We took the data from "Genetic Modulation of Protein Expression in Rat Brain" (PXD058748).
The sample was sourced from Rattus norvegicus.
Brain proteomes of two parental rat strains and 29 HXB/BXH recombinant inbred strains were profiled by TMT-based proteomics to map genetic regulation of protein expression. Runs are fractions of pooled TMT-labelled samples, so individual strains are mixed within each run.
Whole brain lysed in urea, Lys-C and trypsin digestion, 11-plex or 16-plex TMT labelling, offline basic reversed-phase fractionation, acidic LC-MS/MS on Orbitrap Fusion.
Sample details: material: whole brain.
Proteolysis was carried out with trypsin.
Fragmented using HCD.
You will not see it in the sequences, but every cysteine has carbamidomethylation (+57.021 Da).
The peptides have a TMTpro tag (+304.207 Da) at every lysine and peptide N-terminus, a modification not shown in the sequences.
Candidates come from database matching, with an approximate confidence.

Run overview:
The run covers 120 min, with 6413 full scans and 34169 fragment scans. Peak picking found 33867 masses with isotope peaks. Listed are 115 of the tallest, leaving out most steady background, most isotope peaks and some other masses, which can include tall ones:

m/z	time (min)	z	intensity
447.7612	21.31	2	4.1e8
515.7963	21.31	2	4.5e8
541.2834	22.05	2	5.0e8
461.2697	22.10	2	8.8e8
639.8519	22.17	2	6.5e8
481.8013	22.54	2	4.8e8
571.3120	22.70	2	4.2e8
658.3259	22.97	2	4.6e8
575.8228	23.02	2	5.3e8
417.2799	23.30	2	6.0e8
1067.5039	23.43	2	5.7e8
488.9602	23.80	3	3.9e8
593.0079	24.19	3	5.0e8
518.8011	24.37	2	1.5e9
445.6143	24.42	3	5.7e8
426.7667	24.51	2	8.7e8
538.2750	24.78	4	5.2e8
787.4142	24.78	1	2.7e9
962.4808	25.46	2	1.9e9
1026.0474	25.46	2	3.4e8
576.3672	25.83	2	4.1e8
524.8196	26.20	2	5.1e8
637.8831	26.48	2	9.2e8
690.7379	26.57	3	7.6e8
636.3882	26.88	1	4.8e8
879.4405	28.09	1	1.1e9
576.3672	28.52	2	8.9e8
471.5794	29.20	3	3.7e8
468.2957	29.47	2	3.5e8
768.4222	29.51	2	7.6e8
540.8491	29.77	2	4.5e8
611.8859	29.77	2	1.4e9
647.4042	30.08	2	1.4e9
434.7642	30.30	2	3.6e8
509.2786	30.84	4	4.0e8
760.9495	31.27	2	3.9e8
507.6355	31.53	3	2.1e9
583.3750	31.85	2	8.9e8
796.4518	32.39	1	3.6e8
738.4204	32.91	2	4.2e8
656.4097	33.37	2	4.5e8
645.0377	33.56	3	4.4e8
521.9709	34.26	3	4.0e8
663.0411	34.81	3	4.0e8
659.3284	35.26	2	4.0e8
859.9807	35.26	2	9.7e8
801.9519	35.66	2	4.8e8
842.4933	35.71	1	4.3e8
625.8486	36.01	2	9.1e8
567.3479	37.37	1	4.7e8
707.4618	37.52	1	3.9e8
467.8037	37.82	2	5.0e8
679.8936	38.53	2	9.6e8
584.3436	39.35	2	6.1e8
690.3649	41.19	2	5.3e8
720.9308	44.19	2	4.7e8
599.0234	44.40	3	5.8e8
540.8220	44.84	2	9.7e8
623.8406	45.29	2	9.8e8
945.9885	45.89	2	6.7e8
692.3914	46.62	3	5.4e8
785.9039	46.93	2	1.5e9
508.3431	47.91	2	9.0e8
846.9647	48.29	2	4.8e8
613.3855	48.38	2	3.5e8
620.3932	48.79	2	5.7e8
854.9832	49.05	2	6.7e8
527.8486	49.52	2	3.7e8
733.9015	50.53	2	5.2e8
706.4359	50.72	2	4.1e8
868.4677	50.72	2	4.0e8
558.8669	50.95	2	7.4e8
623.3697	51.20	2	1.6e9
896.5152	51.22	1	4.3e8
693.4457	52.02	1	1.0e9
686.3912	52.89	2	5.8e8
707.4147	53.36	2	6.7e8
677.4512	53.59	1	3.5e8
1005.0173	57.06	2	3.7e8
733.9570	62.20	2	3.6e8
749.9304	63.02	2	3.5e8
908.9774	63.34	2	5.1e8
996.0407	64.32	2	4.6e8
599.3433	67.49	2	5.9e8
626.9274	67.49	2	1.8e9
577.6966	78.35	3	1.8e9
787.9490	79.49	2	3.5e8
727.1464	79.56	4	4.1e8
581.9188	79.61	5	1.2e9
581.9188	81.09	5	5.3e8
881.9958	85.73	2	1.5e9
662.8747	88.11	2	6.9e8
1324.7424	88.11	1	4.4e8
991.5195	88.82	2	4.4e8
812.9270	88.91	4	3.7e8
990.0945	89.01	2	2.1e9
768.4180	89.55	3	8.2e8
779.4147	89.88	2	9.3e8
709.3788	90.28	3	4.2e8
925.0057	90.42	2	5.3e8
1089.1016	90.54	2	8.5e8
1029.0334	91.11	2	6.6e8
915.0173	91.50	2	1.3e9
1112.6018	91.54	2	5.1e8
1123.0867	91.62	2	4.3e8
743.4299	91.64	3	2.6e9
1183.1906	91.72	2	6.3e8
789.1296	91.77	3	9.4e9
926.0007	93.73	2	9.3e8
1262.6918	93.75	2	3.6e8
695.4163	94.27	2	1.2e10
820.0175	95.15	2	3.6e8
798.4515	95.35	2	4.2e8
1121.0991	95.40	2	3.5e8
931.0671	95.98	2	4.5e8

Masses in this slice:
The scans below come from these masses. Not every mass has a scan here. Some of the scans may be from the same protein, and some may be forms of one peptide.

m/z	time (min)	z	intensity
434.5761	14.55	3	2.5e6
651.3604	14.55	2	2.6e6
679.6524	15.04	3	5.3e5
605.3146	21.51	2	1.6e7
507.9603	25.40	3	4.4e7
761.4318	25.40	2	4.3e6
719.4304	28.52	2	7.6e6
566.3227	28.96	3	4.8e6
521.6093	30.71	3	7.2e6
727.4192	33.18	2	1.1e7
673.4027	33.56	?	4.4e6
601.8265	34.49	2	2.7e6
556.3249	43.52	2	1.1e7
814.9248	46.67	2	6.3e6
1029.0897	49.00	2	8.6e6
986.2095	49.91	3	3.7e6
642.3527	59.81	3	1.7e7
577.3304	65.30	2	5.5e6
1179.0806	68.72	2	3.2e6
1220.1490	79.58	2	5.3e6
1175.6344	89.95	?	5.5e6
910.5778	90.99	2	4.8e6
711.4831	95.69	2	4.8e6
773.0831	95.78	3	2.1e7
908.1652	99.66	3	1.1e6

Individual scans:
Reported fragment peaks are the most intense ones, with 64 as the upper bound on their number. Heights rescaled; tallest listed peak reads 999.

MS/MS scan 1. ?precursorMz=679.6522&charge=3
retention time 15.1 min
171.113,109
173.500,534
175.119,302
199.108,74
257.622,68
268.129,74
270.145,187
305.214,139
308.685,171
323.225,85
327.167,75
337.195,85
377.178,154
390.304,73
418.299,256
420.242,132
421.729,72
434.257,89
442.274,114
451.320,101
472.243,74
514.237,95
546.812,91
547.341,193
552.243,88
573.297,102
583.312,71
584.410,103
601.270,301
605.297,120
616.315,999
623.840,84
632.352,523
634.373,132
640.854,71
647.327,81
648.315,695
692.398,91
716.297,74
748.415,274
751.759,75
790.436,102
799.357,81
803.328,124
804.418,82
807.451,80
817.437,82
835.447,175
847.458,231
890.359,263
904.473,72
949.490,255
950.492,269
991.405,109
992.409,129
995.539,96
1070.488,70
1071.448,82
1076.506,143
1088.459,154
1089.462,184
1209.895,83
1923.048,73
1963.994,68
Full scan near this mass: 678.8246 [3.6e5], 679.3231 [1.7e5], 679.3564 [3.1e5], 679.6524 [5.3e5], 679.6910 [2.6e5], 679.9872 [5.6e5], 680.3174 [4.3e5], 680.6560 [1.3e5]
Peak labels: y1+ 175.12, y3+ 377.18, y4+ 514.24, y4++ 257.62, y5+ 601.27, y6+ 716.30, y7+ 803.33, y8+ 890.36, y9+ 991.41, y10+ 1088.46, b1+ 418.30, b2+ 547.34, b3+ 634.37, b5+ 748.42, b6+ 835.45, b7+ 949.49, b6-H2O+ 817.44, a1+ 390.30, a6+ 807.45, intact tag 305.21, b7+ iso1 950.49, y9+ iso1 992.41, y10+ iso1 1089.46
Leading candidate: LESGGSNPTSSDSHSDR
P(correct): 99%
Source protein: Protein phosphatase 1 regulatory subunit (Ppp1r12b, A6ICC9)

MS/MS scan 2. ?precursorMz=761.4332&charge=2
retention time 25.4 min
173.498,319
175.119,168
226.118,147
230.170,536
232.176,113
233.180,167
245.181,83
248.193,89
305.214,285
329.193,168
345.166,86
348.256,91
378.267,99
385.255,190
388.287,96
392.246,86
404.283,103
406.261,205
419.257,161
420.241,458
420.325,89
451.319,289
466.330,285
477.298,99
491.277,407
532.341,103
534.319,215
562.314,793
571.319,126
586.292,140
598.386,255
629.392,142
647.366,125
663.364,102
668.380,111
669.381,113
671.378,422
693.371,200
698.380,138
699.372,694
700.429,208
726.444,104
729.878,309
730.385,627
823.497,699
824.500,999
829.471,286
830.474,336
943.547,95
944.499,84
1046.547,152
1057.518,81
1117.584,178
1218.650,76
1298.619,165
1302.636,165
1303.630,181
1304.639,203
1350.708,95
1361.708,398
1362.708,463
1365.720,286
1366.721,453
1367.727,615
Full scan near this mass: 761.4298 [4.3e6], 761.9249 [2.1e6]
Peak labels: y1+ 451.32, y2+ 598.39, y3+ 726.44, y4+ 823.50, b1+ 420.24, b2+ 491.28, b3+ 562.31, b4+ 699.37, a1+ 392.25, a3+ 534.32, a4+ 671.38, intact tag 305.21
Leading candidate: DAAHPQFK
P(correct): 99%
Source protein: Isochorismatase domain-containing protein 2 (Isoc2, Q5U3Z3)

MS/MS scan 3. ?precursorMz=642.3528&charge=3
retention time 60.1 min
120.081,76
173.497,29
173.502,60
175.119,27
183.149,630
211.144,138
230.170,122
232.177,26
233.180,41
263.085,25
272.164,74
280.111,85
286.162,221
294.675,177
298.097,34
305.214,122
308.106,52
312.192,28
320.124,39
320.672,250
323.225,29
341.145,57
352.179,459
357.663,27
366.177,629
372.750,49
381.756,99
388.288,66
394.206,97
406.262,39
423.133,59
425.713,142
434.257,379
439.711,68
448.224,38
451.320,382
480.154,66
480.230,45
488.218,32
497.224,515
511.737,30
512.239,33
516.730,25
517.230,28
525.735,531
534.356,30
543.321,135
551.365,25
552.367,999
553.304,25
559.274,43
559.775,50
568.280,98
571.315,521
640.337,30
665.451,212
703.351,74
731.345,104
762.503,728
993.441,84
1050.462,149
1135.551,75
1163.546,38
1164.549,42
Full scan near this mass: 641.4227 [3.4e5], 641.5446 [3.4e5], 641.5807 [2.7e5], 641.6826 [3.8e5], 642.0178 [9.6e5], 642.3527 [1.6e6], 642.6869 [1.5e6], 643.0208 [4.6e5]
Peak labels: y1+ 451.32, y2+ 552.37, y3+ 665.45, y4+ 762.50, y4++ 381.76, b1+ 434.26, b2+ 571.32, b2++ 286.16, b3+ 731.35, b3++ 366.18, b4++ 439.71, b5+ 993.44, b5++ 497.22, b6+ 1050.46, b6++ 525.74, b7+ 1163.55, y2-H2O+ 534.36, y4-H2O++ 372.75, b2-H2O+ 553.30, b5-H2O++ 488.22, b6-H2O++ 516.73, a1+ 406.26, a2+ 543.32, a3+ 703.35, a7+ 1135.55, internal-IP-CO 183.15, internal-IP 211.14, internal-CF-CO 280.11, internal-HC 298.10, internal-CF 308.11, internal-PIT 312.19, internal-FDG 320.12, internal-CFD 423.13, internal-CFDG 480.15, imm. F 120.08, intact tag 305.21, b6-H2O++ iso1 517.23, b7+ iso1 1164.55
Leading candidate: EHCFDGIPITK
P(correct): 99%
Source protein: Coronin (Coro2b, F1LMV9)

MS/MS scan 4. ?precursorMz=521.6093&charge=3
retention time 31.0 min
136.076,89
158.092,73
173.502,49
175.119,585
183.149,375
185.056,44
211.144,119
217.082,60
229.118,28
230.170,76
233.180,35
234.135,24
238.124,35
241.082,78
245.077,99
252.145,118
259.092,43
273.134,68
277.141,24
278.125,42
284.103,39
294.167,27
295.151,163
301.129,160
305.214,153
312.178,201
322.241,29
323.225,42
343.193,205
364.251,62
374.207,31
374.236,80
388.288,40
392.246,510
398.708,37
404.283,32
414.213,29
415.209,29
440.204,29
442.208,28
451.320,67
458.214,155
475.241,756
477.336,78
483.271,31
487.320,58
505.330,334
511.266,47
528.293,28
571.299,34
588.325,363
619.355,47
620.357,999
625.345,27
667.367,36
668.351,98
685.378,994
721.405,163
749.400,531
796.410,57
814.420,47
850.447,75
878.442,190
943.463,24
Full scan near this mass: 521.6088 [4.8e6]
Peak labels: y1+ 175.12, y2+ 312.18, y3+ 475.24, y3++ 238.12, y4+ 588.33, y5+ 685.38, y5++ 343.19, y6+ 814.42, y7+ 943.46, b1+ 392.25, b2+ 505.33, b3+ 620.36, b4+ 749.40, b5+ 878.44, y1-NH3+ 158.09, y2-H2O+ 294.17, y2-NH3+ 295.15, y3-NH3+ 458.21, y4-NH3+ 571.30, y5-NH3+ 668.35, y6-H2O+ 796.41, y6-H2O++ 398.71, b2-H2O+ 487.32, a1+ 364.25, a2+ 477.34, a4+ 721.41, a5+ 850.45, internal-PI-CO 183.15, internal-PI 211.14, internal-DE-CO 217.08, internal-LD 229.12, internal-EE-H2O 241.08, internal-DE 245.08, internal-EE 259.09, internal-YH-CO 273.13, internal-YH 301.13, internal-PIY 374.21, internal-IYH 414.21, internal-PIYH 511.27, imm. Y 136.08, intact tag 305.21
Leading candidate: SLDEEPIYHR
P(correct): 99%
Source protein: Protein phosphatase 1 regulatory subunit (Ppp1r12b, A6ICC9)

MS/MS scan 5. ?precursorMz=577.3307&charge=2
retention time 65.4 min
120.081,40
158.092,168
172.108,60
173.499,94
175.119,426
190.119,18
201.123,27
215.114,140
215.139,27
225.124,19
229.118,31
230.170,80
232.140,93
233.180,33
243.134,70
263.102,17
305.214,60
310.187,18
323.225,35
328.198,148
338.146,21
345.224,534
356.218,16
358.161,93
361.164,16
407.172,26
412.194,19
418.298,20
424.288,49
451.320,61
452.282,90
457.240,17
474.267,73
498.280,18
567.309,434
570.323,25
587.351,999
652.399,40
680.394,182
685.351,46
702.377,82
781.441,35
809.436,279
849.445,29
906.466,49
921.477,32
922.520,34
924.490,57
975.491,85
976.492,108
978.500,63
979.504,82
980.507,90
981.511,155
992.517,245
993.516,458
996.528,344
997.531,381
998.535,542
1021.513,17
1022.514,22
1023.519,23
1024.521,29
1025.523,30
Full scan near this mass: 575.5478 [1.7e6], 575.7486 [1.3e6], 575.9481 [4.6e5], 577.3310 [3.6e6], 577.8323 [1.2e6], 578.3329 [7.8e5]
Peak labels: y1+ 175.12, y2+ 232.14, y3+ 345.22, y4+ 474.27, y5+ 587.35, y6+ 702.38, b1+ 452.28, b2+ 567.31, b3+ 680.39, b4+ 809.44, b5+ 922.52, y1-NH3+ 158.09, y2-NH3+ 215.11, y3-NH3+ 328.20, y4-NH3+ 457.24, y5-NH3+ 570.32, y6-NH3+ 685.35, a1+ 424.29, a3+ 652.40, a4+ 781.44, internal-DI-CO 201.12, internal-IE-CO 215.14, internal-IE-H2O 225.12, internal-DI 229.12, internal-IE 243.13, internal-IEL 356.22, internal-DIE 358.16, imm. F 120.08, intact tag 305.21
Leading candidate: FDIELGR
P(correct): 60%
Could also be: FDIEIGR (confidence 40%)
Leucine and isoleucine cannot be told apart here.
Source protein: non-specific serine/threonine protein kinase (Wnk2, A0A0G2KAS8) (or a close relative)

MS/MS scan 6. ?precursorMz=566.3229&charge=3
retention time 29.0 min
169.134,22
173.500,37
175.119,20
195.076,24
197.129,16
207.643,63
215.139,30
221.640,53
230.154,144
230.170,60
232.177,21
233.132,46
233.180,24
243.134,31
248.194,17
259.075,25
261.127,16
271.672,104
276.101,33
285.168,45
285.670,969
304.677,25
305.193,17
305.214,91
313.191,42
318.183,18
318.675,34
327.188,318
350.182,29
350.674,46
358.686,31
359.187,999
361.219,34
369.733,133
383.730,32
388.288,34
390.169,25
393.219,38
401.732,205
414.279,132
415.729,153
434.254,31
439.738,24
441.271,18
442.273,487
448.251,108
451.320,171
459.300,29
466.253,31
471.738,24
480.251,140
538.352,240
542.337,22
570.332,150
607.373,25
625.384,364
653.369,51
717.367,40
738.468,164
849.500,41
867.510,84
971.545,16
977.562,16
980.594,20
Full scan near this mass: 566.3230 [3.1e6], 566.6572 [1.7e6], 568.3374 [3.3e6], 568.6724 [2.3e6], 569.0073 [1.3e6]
Peak labels: y1+ 451.32, y3+ 738.47, y3++ 369.73, y4+ 867.51, y4++ 434.25, y5+ 980.59, b1+ 442.27, b1++ 221.64, b2+ 570.33, b2++ 285.67, b3+ 717.37, b3++ 359.19, b4++ 415.73, b5++ 480.25, y3-NH3++ 361.22, y4-H2O+ 849.50, b3-CH4SO+ 653.37, b3-H2O++ 350.18, b3-NH3++ 350.67, b5-NH3++ 471.74, a1+ 414.28, a2+ 542.34, internal-LE-CO 215.14, internal-M(ox)L-CO 233.13, internal-LE 243.13, internal-M(ox)L 261.13, internal-QM(ox) 276.10, internal-M(ox)LE 390.17, intact tag 305.21
Leading candidate: HQM(ox)LEMRK
P(correct): 95%
Source protein: Protein MCM10 homolog (Mcm10, D3Z8C4)

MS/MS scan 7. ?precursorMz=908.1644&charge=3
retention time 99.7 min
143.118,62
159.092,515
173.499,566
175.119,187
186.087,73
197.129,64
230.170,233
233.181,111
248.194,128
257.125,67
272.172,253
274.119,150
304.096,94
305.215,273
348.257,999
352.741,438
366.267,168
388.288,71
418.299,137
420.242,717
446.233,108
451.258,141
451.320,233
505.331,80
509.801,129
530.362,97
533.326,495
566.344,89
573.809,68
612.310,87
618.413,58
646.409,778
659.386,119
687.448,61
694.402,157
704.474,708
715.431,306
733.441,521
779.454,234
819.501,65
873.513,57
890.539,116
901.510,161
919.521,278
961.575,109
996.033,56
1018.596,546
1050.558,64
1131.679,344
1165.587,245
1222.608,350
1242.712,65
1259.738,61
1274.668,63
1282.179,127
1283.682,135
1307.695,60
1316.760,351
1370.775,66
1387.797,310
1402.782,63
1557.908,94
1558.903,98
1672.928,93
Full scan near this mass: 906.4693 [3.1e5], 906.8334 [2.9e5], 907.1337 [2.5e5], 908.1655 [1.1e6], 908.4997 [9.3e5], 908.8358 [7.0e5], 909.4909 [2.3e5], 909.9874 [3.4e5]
Peak labels: y1+ 175.12, y2+ 272.17, y3+ 704.47, y3++ 352.74, y4+ 819.50, y5+ 890.54, y6+ 961.58, y7+ 1018.60, y7++ 509.80, y8+ 1131.68, y8++ 566.34, y9+ 1259.74, y10+ 1316.76, y11+ 1387.80, y11++ 694.40, y13+ 1557.91, y13++ 779.45, y14+ 1672.93, b1+ 420.24, b2+ 533.33, b3+ 646.41, b4+ 733.44, b5+ 919.52, b6+ 1050.56, b7+ 1165.59, b8+ 1222.61, y3-NH3+ 687.45, y5-NH3+ 873.51, y9-NH3+ 1242.71, y11-NH3+ 1370.78, b4-H2O+ 715.43, b5-H2O+ 901.51, a2+ 505.33, a3+ 618.41, internal-GQ 186.09, internal-AGQ 257.13, internal-SW 274.12, internal-MDG 304.10, internal-KP 530.36, imm. W 159.09, intact tag 305.22, y13+ iso1 1558.90
Leading candidate: DLLSWMDGIAGQIGAADKPR
P(correct): 99%
Source protein: Spectrin, beta, non-erythrocytic 4 (Sptbn4, A0A0G2K677)

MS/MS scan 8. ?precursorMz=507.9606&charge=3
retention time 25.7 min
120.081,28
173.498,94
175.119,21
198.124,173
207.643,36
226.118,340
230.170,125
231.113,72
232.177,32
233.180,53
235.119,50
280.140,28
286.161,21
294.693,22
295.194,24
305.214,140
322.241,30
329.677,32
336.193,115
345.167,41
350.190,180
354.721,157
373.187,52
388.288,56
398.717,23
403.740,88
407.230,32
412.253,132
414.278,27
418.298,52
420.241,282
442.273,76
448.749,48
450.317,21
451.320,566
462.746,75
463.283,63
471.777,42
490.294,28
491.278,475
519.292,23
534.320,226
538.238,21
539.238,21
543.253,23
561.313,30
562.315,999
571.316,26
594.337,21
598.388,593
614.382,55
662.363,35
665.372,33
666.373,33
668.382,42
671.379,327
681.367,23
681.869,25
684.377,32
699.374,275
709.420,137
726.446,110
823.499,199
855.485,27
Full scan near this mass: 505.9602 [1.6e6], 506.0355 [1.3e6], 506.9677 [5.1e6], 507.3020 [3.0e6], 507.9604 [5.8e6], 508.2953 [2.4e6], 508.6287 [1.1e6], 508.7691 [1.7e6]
Same neutral mass as scan 2, in a different charge state and at about the same time. Recurring here: scan 2's b1+, b2+, b3+, b4+, y1+, y2+, y3+ and y4+.
Peak labels: y1+ 451.32, y2+ 598.39, y3+ 726.45, y4+ 823.50, y4++ 412.25, b1+ 420.24, b2+ 491.28, b3+ 562.32, b4+ 699.37, b4++ 350.19, b5++ 398.72, b6++ 462.75, y3-NH3+ 709.42, y4-NH3++ 403.74, b4-H2O+ 681.37, a2+ 463.28, a3+ 534.32, a4+ 671.38, internal-PQ-CO 198.12, internal-PQ 226.12, internal-HP 235.12, internal-AAH 280.14, internal-PQF 373.19, imm. F 120.08, intact tag 305.21
Leading candidate: DAAHPQFK
P(correct): 99%
Source protein: Isochorismatase domain-containing protein 2 (Isoc2, Q5U3Z3)

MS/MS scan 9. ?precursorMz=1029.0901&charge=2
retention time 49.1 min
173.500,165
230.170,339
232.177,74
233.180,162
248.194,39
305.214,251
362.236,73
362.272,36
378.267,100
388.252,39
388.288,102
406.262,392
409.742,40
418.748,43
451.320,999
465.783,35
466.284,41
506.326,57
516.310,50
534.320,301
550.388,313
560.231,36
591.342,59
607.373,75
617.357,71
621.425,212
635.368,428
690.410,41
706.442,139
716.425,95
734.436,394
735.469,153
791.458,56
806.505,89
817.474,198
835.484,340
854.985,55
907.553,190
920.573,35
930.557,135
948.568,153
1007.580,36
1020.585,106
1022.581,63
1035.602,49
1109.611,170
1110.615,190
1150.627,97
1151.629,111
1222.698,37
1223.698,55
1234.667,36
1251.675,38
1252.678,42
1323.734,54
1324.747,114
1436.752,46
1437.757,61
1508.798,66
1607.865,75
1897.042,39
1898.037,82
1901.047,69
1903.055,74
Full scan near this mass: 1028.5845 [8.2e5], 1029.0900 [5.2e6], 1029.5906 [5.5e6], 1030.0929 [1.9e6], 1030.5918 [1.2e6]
Peak labels: y1+ 451.32, y2+ 550.39, y3+ 621.43, y4+ 735.47, y5+ 806.51, y6+ 907.55, y7+ 1022.58, y8+ 1109.61, y9+ 1222.70, y10+ 1323.73, b1+ 406.26, b2+ 534.32, b3+ 635.37, b4+ 734.44, b5+ 835.48, b6+ 948.57, b7+ 1035.60, b8+ 1150.63, b9+ 1251.68, b11+ 1436.75, b2-H2O+ 516.31, b3-H2O+ 617.36, b4-H2O+ 716.43, b5-H2O+ 817.47, b6-H2O+ 930.56, a1+ 378.27, a2+ 506.33, a3+ 607.37, a4+ 706.44, a6+ 920.57, precursor-NH3++ 1020.59, intact tag 305.21, y8+ iso1 1110.62, b8+ iso1 1151.63, y9+ iso1 1223.70, b9+ iso1 1252.68, b11+ iso1 1437.76
Leading candidate: TQTVTISDTANAVK
P(correct): 99%
Source protein: Protein 4.1 (Epb41, A6ISR5)

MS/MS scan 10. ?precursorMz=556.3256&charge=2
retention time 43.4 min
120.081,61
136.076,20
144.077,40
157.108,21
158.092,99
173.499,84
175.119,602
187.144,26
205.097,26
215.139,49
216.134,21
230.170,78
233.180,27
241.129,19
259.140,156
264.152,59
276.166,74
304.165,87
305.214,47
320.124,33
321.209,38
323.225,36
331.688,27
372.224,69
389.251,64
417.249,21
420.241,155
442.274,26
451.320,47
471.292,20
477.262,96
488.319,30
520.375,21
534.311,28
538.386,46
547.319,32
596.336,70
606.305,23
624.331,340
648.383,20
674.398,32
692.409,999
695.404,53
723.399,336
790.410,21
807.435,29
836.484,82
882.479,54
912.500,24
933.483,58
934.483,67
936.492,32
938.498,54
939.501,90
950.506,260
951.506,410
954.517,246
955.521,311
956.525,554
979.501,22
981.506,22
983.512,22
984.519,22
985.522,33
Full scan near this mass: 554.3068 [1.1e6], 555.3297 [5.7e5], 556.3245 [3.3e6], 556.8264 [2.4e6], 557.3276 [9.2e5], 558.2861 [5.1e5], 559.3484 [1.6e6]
Peak labels: y1+ 175.12, y2+ 276.17, y3+ 389.25, y4+ 488.32, y6+ 692.41, b1+ 420.24, b2+ 477.26, b3+ 624.33, b4+ 723.40, b5+ 836.48, y1-H2O+ 157.11, y1-NH3+ 158.09, y2-NH3+ 259.14, y3-NH3+ 372.22, y4-NH3+ 471.29, y6-H2O+ 674.40, a3+ 596.34, a4+ 695.40, precursor-H2O++ 547.32, internal-LT-CO 187.14, internal-GF 205.10, internal-LT 215.14, internal-GFV 304.17, internal-GFVL 417.25, imm. F 120.08, intact tag 305.21
Leading candidate: DGFVLTR
P(correct): 99%
Source protein: Spectrin, beta, non-erythrocytic 4 (Sptbn4, A0A0G2K677)

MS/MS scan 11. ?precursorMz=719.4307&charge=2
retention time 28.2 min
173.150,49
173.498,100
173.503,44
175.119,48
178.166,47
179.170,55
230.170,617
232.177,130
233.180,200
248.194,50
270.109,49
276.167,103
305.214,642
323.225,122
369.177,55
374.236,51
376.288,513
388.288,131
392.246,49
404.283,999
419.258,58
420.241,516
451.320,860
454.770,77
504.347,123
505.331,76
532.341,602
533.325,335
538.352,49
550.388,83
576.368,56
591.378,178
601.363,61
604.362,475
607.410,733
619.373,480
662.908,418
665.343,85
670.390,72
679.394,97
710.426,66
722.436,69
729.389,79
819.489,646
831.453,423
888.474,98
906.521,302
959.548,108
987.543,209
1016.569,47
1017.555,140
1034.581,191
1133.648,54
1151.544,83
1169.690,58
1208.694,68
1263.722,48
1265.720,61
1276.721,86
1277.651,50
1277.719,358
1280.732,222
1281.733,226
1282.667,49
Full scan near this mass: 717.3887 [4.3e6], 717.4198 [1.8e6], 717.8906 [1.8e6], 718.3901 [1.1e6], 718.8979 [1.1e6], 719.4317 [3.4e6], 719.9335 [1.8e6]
Peak labels: y1+ 451.32, y2+ 550.39, y3+ 607.41, y4+ 722.44, y5+ 819.49, y6+ 906.52, y7+ 1034.58, b1+ 404.28, b2+ 532.34, b3+ 619.37, b5+ 831.45, b6+ 888.47, b7+ 987.54, y7-H2O+ 1016.57, y7-NH3+ 1017.56, b3-H2O+ 601.36, a1+ 376.29, a2+ 504.35, a3+ 591.38, a7+ 959.55, precursor-H2O++ 710.43, internal-PDG 270.11, internal-PDGV 369.18, intact tag 305.21
Leading candidate: VQSPDGVK
P(correct): 99%
Source protein: Nuclear protein localization protein 4 homolog (Nploc4, Q9ES54)

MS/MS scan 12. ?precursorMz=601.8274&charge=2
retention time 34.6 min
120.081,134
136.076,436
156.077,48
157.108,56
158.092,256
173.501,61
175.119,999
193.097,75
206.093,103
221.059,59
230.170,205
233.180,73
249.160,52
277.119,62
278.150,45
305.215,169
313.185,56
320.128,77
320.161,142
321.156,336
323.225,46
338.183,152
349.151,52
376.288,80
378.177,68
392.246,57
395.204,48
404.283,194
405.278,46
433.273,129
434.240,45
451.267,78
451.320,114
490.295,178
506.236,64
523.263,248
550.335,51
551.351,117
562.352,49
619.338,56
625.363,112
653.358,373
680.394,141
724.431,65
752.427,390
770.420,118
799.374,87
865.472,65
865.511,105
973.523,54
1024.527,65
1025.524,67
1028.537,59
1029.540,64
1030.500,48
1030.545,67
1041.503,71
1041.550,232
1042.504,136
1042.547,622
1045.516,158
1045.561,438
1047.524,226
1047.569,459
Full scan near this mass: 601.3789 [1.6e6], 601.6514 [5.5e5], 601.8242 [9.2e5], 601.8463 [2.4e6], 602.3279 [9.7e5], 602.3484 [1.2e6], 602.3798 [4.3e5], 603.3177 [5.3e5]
Peak labels: y1+ 175.12, y2+ 338.18, y3+ 395.20, y4+ 523.26, y6+ 799.37, b1+ 404.28, b2+ 551.35, b3+ 680.39, b5+ 865.47, b6+ 1028.54, y1-H2O+ 157.11, y1-NH3+ 158.09, y2-NH3+ 321.16, y3-NH3+ 378.18, y4-NH3+ 506.24, a1+ 376.29, internal-QGY 349.15, imm. F 120.08, imm. Y 136.08, intact tag 305.22, b6+ iso1 1029.54, b6+ iso2 1030.55
Leading candidate: VFEQGYR
P(correct): 99%
Source protein: Germ cell-specific gene 1-like protein (Gsg1l, D3ZK93)

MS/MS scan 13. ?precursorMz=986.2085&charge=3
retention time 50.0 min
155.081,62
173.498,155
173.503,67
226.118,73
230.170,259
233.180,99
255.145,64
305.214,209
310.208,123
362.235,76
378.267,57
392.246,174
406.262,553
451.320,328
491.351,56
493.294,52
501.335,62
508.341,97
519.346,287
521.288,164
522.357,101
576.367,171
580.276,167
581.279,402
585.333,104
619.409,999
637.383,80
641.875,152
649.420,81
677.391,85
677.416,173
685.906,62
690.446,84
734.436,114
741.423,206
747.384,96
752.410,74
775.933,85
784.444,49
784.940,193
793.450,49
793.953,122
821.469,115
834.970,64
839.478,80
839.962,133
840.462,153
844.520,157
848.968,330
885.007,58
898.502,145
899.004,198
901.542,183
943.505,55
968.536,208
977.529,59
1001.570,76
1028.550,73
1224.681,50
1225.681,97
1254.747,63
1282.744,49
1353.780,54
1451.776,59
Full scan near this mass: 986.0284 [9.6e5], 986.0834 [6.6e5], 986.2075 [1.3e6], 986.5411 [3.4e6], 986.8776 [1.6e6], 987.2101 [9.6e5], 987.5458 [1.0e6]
Peak labels: y1+ 451.32, y2+ 522.36, y3+ 619.41, y3++ 310.21, y4+ 690.45, y6+ 844.52, y7+ 901.54, b1+ 392.25, b7+ 1001.57, b9++ 585.33, b10+ 1282.74, b10++ 641.88, b11+ 1353.78, b11++ 677.39, b12++ 741.42, b13++ 784.94, b14++ 848.97, b15++ 898.50, b17++ 1028.55, b13-H2O++ 775.93, b14-H2O++ 839.96, b14-NH3++ 840.46, a10+ 1254.75, internal-GP 155.08, internal-PGA 226.12, intact tag 305.21, b15++ iso1 899.00
Leading candidate: SPRPTSAPAIAQSQVMEGPGAPAK
P(correct): 99%
Source protein: Protein 4.1 (Epb41, A6ISR5)

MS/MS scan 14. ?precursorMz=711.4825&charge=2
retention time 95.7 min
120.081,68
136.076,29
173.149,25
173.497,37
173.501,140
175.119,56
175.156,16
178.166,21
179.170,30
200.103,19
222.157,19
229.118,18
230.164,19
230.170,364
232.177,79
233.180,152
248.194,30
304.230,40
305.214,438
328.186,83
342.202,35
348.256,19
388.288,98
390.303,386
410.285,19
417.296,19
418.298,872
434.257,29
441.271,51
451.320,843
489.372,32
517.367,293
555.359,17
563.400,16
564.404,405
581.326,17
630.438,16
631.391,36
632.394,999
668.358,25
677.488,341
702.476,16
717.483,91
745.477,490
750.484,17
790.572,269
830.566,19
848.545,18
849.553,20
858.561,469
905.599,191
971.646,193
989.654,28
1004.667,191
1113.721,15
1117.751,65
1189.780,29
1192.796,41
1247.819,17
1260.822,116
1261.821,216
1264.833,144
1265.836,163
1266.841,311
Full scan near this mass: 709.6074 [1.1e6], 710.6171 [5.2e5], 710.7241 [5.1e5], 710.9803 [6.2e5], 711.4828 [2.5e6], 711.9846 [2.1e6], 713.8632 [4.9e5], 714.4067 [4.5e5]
Peak labels: y1+ 451.32, y2+ 564.40, y3+ 677.49, y4+ 790.57, y5+ 905.60, y6+ 1004.67, b1+ 418.30, b2+ 517.37, b3+ 632.39, b4+ 745.48, b5+ 858.56, b6+ 971.65, a1+ 390.30, a2+ 489.37, a4+ 717.48, a5+ 830.57, precursor-H2O++ 702.48, internal-DI 229.12, internal-VDI 328.19, internal-DIL 342.20, internal-VDIL 441.27, intact tag 305.21
Leading candidate: IVDILLK
P(correct): 99%
Source protein: VPS8 subunit of CORVET complex (Vps8, A0A8I5XWN5)

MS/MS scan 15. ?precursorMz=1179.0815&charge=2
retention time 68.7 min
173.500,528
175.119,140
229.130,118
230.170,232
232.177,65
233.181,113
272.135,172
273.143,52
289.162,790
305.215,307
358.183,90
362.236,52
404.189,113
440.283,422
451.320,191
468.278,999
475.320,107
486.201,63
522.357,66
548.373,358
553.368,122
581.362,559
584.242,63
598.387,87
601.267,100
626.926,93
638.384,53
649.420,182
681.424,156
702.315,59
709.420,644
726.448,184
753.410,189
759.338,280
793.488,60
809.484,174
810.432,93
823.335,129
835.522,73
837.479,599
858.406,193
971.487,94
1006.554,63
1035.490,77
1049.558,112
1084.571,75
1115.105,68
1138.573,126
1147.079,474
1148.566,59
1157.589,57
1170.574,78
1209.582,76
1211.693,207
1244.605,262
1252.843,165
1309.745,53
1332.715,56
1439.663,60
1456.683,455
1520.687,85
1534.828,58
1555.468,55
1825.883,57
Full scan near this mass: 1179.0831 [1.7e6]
Peak labels: y1+ 175.12, y2+ 289.16, y3+ 404.19, y7+ 823.34, y9+ 1035.49, y10+ 1148.57, y13+ 1520.69, b1+ 468.28, b2+ 581.36, b3+ 709.42, b4+ 837.48, b6+ 1049.56, b7+ 1209.58, b10+ 1534.83, y2-NH3+ 272.14, y5-CH4SO+ 601.27, y6-CH4SO+ 702.32, y7-CH4SO+ 759.34, y8-CH4SO+ 858.41, y9-CH4SO+ 971.49, y10-CH4SO+ 1084.57, y11-CH4SO+ 1244.61, y13-CH4SO+ 1456.68, y16-CH4SO+ 1825.88, a1+ 440.28, a2+ 553.37, a3+ 681.42, a4+ 809.48, precursor-CH4SO++ 1147.08, precursor-NH3++ 1170.57, internal-PDCL 486.20, intact tag 305.22
Leading candidate: YLQQPDCLLVGTNM(ox)DNR
P(correct): 99%
Source protein: Glycerol-3-phosphate phosphatase (Pgp, D3ZDK7)

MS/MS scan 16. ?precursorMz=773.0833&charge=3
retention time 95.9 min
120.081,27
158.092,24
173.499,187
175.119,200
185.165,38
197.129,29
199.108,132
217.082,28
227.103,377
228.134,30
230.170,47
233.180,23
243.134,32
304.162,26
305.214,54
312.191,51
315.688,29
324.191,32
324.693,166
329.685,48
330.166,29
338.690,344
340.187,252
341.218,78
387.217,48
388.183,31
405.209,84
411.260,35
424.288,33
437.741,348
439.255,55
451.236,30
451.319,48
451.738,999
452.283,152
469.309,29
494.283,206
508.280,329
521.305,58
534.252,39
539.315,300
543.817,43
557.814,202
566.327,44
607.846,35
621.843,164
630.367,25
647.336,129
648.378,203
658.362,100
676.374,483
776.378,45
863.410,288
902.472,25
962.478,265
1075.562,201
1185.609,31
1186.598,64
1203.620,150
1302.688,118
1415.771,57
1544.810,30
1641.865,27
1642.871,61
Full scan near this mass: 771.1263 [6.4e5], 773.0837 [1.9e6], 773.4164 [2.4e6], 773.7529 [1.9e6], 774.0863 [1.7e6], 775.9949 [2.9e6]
Peak labels: y1+ 175.12, y2+ 304.16, y3+ 405.21, y4+ 534.25, y5+ 647.34, y6+ 776.38, y7+ 863.41, y8+ 962.48, y9+ 1075.56, y10+ 1203.62, y11+ 1302.69, y12+ 1415.77, y13+ 1544.81, y14+ 1641.87, b1+ 452.28, b2+ 539.32, b3+ 676.37, b3++ 338.69, b4++ 387.22, b5+ 902.47, b5++ 451.74, b6++ 508.28, b7++ 557.81, b8++ 621.84, y1-NH3+ 158.09, y3-NH3+ 388.18, y10-H2O+ 1185.61, y10-NH3+ 1186.60, b2-H2O+ 521.31, b3-H2O+ 658.36, b3-H2O++ 329.69, a1+ 424.29, a3+ 648.38, internal-PE-CO 199.11, internal-SE 217.08, internal-PE 227.10, internal-VQ 228.13, internal-EI 243.13, internal-SEL 330.17, internal-PEI 340.19, internal-IVQ 341.22, internal-PEIV 439.26, imm. F 120.08, intact tag 305.21
Leading candidate: FSHPEIVQLVSELETER
P(correct): 99%
Source protein: 5'-deoxynucleotidase HDDC2 (Hddc2, A6JUR8)

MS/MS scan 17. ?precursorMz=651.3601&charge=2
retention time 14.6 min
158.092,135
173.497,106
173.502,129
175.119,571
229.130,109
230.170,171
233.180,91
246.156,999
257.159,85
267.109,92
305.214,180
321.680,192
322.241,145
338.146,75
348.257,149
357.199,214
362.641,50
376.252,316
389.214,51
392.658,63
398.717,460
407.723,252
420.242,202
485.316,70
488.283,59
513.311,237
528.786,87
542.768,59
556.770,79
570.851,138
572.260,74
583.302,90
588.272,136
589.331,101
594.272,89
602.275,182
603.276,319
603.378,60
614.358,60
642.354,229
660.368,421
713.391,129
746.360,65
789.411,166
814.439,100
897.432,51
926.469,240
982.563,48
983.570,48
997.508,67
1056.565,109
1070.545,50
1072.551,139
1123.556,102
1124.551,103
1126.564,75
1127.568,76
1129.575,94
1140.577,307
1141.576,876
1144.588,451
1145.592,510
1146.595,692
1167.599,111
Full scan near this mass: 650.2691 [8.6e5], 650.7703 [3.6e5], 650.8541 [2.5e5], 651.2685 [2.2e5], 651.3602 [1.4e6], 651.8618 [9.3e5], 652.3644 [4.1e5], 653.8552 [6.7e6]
Peak labels: y1+ 175.12, y2+ 246.16, y4+ 488.28, y5+ 589.33, y6+ 660.37, y7+ 789.41, y8+ 926.47, b1+ 376.25, b2+ 513.31, b3+ 642.35, b4+ 713.39, b4++ 357.20, b5+ 814.44, b5++ 407.72, b7+ 1056.57, b7++ 528.79, y1-NH3+ 158.09, y2-NH3+ 229.13, y6-H2O++ 321.68, b5-H2O++ 398.72, a1+ 348.26, a2+ 485.32, a3+ 614.36, internal-HE 267.11, internal-HEA 338.15, intact tag 305.21
Leading candidate: AHEATLEAR
P(correct): 99%
Source protein: ELKS/Rab6-interacting/CAST family member 1 (Erc1, Q811U3)

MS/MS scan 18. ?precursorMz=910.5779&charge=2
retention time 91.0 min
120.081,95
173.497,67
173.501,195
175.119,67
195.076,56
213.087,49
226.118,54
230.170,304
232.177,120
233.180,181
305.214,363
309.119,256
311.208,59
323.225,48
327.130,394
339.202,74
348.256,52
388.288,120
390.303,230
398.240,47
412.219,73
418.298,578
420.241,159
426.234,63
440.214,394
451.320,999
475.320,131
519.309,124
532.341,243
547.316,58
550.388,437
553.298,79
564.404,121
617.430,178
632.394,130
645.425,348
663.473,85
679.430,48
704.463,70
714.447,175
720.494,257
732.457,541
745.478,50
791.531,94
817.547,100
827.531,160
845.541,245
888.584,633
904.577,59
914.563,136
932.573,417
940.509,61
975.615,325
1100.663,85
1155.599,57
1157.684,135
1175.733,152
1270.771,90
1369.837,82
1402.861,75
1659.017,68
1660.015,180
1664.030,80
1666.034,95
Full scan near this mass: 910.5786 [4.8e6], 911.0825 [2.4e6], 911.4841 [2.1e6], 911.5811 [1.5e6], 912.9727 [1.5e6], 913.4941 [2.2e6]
Peak labels: y1+ 451.32, y2+ 550.39, y3+ 663.47, y4+ 720.49, y5+ 791.53, y6+ 888.58, y7+ 975.62, y9+ 1175.73, y12+ 1402.86, b1+ 418.30, b2+ 475.32, b3+ 532.34, b4+ 645.43, b5+ 732.46, b6+ 845.54, b7+ 932.57, b9+ 1100.66, b10+ 1157.68, b11+ 1270.77, b12+ 1369.84, b5-H2O+ 714.45, b6-H2O+ 827.53, b7-H2O+ 914.56, a1+ 390.30, a4+ 617.43, a5+ 704.46, a6+ 817.55, a7+ 904.58, internal-PAG 226.12, internal-PAGI 339.20, intact tag 305.21
Leading candidate: LGGLSISPAGIVK
P(correct): 99%
Source protein: Histone deacetylase 11 (Hdac11, A0ABK0KYX2)

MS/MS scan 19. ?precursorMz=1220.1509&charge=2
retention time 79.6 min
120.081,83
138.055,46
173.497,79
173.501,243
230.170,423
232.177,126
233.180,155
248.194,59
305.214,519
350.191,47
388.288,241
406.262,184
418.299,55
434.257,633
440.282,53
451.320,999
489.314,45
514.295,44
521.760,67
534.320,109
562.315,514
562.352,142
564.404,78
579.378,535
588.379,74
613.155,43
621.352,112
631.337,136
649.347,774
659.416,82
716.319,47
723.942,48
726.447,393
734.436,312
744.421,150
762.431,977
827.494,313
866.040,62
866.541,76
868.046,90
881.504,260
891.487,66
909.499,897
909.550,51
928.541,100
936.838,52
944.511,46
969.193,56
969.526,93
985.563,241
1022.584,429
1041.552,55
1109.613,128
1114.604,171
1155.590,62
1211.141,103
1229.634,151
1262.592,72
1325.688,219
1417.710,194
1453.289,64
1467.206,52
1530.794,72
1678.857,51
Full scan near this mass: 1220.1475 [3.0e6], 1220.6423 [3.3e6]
Peak labels: y1+ 451.32, y2+ 579.38, y3+ 726.45, y4+ 827.49, y5+ 928.54, y6+ 985.56, y7+ 1114.60, y8+ 1229.63, y10+ 1417.71, y11+ 1530.79, b1+ 434.26, b2+ 562.32, b3+ 649.35, b4+ 762.43, b5+ 909.50, b6+ 1022.58, b7+ 1109.61, b9+ 1325.69, y2-NH3+ 562.35, b3-H2O+ 631.34, b4-H2O+ 744.42, b5-H2O+ 891.49, a1+ 406.26, a2+ 534.32, a3+ 621.35, a4+ 734.44, a5+ 881.50, precursor-H2O++ 1211.14, imm. F 120.08, intact tag 305.21
Leading candidate: EQSLFLSTDEGTTFQK
P(correct): 99%
Source protein: Sortilin-related VPS10 domain containing receptor 2 (Sorcs2, D3ZW09)

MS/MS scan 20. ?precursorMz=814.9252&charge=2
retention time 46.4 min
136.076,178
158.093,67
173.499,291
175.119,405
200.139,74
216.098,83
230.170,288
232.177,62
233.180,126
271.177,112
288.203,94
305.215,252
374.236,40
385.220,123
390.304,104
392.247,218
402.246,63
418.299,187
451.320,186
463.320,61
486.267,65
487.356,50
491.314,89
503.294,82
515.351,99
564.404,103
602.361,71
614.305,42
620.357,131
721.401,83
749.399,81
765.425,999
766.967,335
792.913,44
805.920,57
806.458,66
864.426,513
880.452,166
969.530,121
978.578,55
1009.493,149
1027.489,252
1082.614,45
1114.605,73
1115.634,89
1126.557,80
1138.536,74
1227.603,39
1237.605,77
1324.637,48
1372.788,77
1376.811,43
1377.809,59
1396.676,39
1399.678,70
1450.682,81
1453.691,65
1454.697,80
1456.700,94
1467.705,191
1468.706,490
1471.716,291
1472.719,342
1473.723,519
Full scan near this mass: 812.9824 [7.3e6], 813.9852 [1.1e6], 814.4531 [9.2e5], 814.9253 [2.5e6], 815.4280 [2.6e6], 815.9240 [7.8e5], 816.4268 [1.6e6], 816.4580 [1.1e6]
Peak labels: y1+ 175.12, y2+ 288.20, y3+ 402.25, y4+ 503.29, y5+ 602.36, y6+ 765.43, y7+ 880.45, y8+ 1009.49, y9+ 1138.54, y10+ 1237.61, b1+ 392.25, b2+ 491.31, b3+ 620.36, b4+ 749.40, b5+ 864.43, b6+ 1027.49, b7+ 1126.56, b8+ 1227.60, y1-NH3+ 158.09, y2-NH3+ 271.18, y3-NH3+ 385.22, y4-NH3+ 486.27, a2+ 463.32, a4+ 721.40, precursor-H2O++ 805.92, internal-TN 216.10, imm. Y 136.08, intact tag 305.22
Leading candidate: SVEEDYVTNIR
P(correct): 99%
Source protein: DnaJ homolog subfamily B member 14 (Dnajb14, A6HW09)

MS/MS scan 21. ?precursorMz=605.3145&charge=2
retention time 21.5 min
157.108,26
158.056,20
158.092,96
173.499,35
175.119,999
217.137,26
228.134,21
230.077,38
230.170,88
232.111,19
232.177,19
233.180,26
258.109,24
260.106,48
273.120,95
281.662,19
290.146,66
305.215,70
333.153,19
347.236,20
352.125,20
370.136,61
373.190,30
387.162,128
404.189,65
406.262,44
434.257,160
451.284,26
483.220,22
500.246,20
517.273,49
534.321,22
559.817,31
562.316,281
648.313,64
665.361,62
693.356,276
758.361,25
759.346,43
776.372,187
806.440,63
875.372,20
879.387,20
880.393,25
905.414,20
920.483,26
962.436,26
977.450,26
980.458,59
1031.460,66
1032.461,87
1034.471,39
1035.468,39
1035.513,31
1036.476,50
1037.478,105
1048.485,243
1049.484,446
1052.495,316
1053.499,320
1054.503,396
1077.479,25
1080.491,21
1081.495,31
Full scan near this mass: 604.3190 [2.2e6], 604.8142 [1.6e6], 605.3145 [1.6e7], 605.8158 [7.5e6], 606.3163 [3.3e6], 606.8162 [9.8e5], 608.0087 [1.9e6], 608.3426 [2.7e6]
Peak labels: y1+ 175.12, y2+ 290.15, y3+ 404.19, y4+ 517.27, y5+ 648.31, y6+ 776.37, b1+ 434.26, b2+ 562.32, b3+ 693.36, b4+ 806.44, b5+ 920.48, b6+ 1035.51, y1-H2O+ 157.11, y1-NH3+ 158.09, y2-NH3+ 273.12, y3-NH3+ 387.16, y4-NH3+ 500.25, y6-H2O+ 758.36, y6-NH3+ 759.35, a1+ 406.26, a2+ 534.32, a3+ 665.36, internal-IN 228.13, internal-ND 230.08, internal-QM-CO 232.11, internal-QM 260.11, internal-QMI 373.19, intact tag 305.22
Leading candidate: EQMINDR
P(correct): 99%
Source protein: Anaphase-promoting complex subunit CDC26 (Cdc26, Q6YDN7)

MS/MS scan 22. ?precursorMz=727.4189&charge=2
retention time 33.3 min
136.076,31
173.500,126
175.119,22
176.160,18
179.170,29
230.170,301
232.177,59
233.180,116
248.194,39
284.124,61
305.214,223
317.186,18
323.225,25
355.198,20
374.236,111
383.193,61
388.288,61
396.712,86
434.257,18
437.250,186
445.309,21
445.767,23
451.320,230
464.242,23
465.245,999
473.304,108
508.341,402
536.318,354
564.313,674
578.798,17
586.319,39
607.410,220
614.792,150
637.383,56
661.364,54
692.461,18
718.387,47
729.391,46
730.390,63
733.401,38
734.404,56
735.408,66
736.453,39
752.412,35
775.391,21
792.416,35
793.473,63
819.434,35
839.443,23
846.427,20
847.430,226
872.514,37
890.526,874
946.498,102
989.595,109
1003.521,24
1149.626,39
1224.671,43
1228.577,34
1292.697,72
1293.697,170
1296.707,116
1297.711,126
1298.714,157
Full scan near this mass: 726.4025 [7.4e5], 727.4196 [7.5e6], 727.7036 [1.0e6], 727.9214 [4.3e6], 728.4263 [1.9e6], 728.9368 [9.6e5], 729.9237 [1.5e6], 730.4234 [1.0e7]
Peak labels: y1+ 451.32, y2+ 508.34, y3+ 607.41, y4+ 736.45, y5+ 793.47, y6+ 890.53, y6++ 445.77, y7+ 989.60, b1+ 465.25, b2+ 564.31, b3+ 661.36, b4+ 718.39, b5+ 847.43, b6+ 946.50, b7+ 1003.52, y6-H2O+ 872.51, a1+ 437.25, a2+ 536.32, a5+ 819.43, internal-PGE 284.12, internal-VPGE 383.19, intact tag 305.21
Leading candidate: CVPGEVGK
P(correct): 99%
Source protein: Nidogen 1 (Nid1, F1LM84)

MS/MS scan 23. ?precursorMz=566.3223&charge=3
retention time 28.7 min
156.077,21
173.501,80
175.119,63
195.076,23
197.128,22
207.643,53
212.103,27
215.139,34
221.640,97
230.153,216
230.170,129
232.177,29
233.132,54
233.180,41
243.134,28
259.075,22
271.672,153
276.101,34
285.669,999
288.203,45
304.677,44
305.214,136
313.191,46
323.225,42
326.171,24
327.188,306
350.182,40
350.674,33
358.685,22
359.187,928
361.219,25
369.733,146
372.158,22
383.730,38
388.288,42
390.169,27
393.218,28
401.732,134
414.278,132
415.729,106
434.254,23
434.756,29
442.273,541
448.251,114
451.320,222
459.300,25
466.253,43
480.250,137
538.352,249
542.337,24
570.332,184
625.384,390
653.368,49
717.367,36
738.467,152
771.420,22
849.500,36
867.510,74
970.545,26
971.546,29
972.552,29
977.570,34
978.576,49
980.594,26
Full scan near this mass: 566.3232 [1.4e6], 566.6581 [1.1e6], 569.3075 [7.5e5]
Same precursor as scan 6 and at about the same time. Recurring here: that scan's b4++, b5++, y1+, y3+, y3++, y4+, y4++ and y5+.
Peak labels: y1+ 451.32, y3+ 738.47, y3++ 369.73, y4+ 867.51, y4++ 434.25, y5+ 980.59, b1+ 442.27, b1++ 221.64, b2+ 570.33, b2++ 285.67, b3+ 717.37, b3++ 359.19, b4++ 415.73, b5++ 480.25, y3-NH3++ 361.22, y4-H2O+ 849.50, b3-CH4SO+ 653.37, b3-H2O++ 350.18, b3-NH3++ 350.67, a1+ 414.28, a2+ 542.34, internal-LE-CO 215.14, internal-LE 243.13, internal-QM(ox) 276.10, internal-M(ox)LE-H2O 372.16, internal-M(ox)LE 390.17, intact tag 305.21
Leading candidate: HQM(ox)LEMRK
P(correct): 98%
Source protein: Protein MCM10 homolog (Mcm10, D3Z8C4)

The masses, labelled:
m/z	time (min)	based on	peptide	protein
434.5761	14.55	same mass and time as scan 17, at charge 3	AHEATLEAR	Erc1
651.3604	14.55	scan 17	AHEATLEAR	Erc1
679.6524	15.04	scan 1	LESGGSNPTSSDSHSDR	Ppp1r12b
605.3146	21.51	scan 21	EQMINDR	Cdc26
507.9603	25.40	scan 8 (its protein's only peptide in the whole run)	DAAHPQFK	Isoc2 (rests on one peptide)
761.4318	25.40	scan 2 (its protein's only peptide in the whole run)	DAAHPQFK	Isoc2 (rests on one peptide)
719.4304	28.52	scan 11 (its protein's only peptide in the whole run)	VQSPDGVK	Nploc4 (rests on one peptide)
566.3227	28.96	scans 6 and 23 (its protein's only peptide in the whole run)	HQM(ox)LEMRK	Mcm10 (rests on one peptide)
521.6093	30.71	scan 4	SLDEEPIYHR	Ppp1r12b
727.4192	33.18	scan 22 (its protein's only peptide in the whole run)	CVPGEVGK	Nid1 (rests on one peptide)
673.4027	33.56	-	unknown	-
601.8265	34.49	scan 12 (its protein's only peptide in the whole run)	VFEQGYR	Gsg1l (rests on one peptide)
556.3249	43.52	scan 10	DGFVLTR	Sptbn4
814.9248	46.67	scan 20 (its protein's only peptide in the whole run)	SVEEDYVTNIR	Dnajb14 (rests on one peptide)
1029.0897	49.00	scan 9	TQTVTISDTANAVK	Epb41
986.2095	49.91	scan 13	SPRPTSAPAIAQSQVMEGPGAPAK	Epb41
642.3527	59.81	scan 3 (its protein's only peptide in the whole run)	EHCFDGIPITK	Coro2b (rests on one peptide)
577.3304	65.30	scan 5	FDIELGR (I or L uncertain)	Wnk2 (or a close relative)
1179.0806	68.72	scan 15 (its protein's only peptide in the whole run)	YLQQPDCLLVGTNM(ox)DNR	Pgp (rests on one peptide)
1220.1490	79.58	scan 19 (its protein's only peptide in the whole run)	EQSLFLSTDEGTTFQK	Sorcs2 (rests on one peptide)
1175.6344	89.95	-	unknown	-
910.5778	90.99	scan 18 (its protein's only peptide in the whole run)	LGGLSISPAGIVK	Hdac11 (rests on one peptide)
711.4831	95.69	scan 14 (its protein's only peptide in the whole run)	IVDILLK	Vps8 (rests on one peptide)
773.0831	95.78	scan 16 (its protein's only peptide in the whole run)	FSHPEIVQLVSELETER	Hddc2 (rests on one peptide)
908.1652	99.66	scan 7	DLLSWMDGIAGQIGAADKPR	Sptbn4

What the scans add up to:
- Scans 1 and 4: 2 peptides of Protein phosphatase 1 regulatory subunit (Ppp1r12b, A6ICC9). These scans cover residues 709-718 and 832-848 of its 993 residues.
- Scans 7 and 10: 2 peptides of Spectrin, beta, non-erythrocytic 4 (Sptbn4, A0A0G2K677). These scans cover residues 140-146 and 1997-2016 of its 2609 residues.
- Scans 9 and 13: 2 peptides of Protein 4.1 (Epb41, A6ISR5). These scans cover residues 574-597 and 898-911 of its 1028 residues.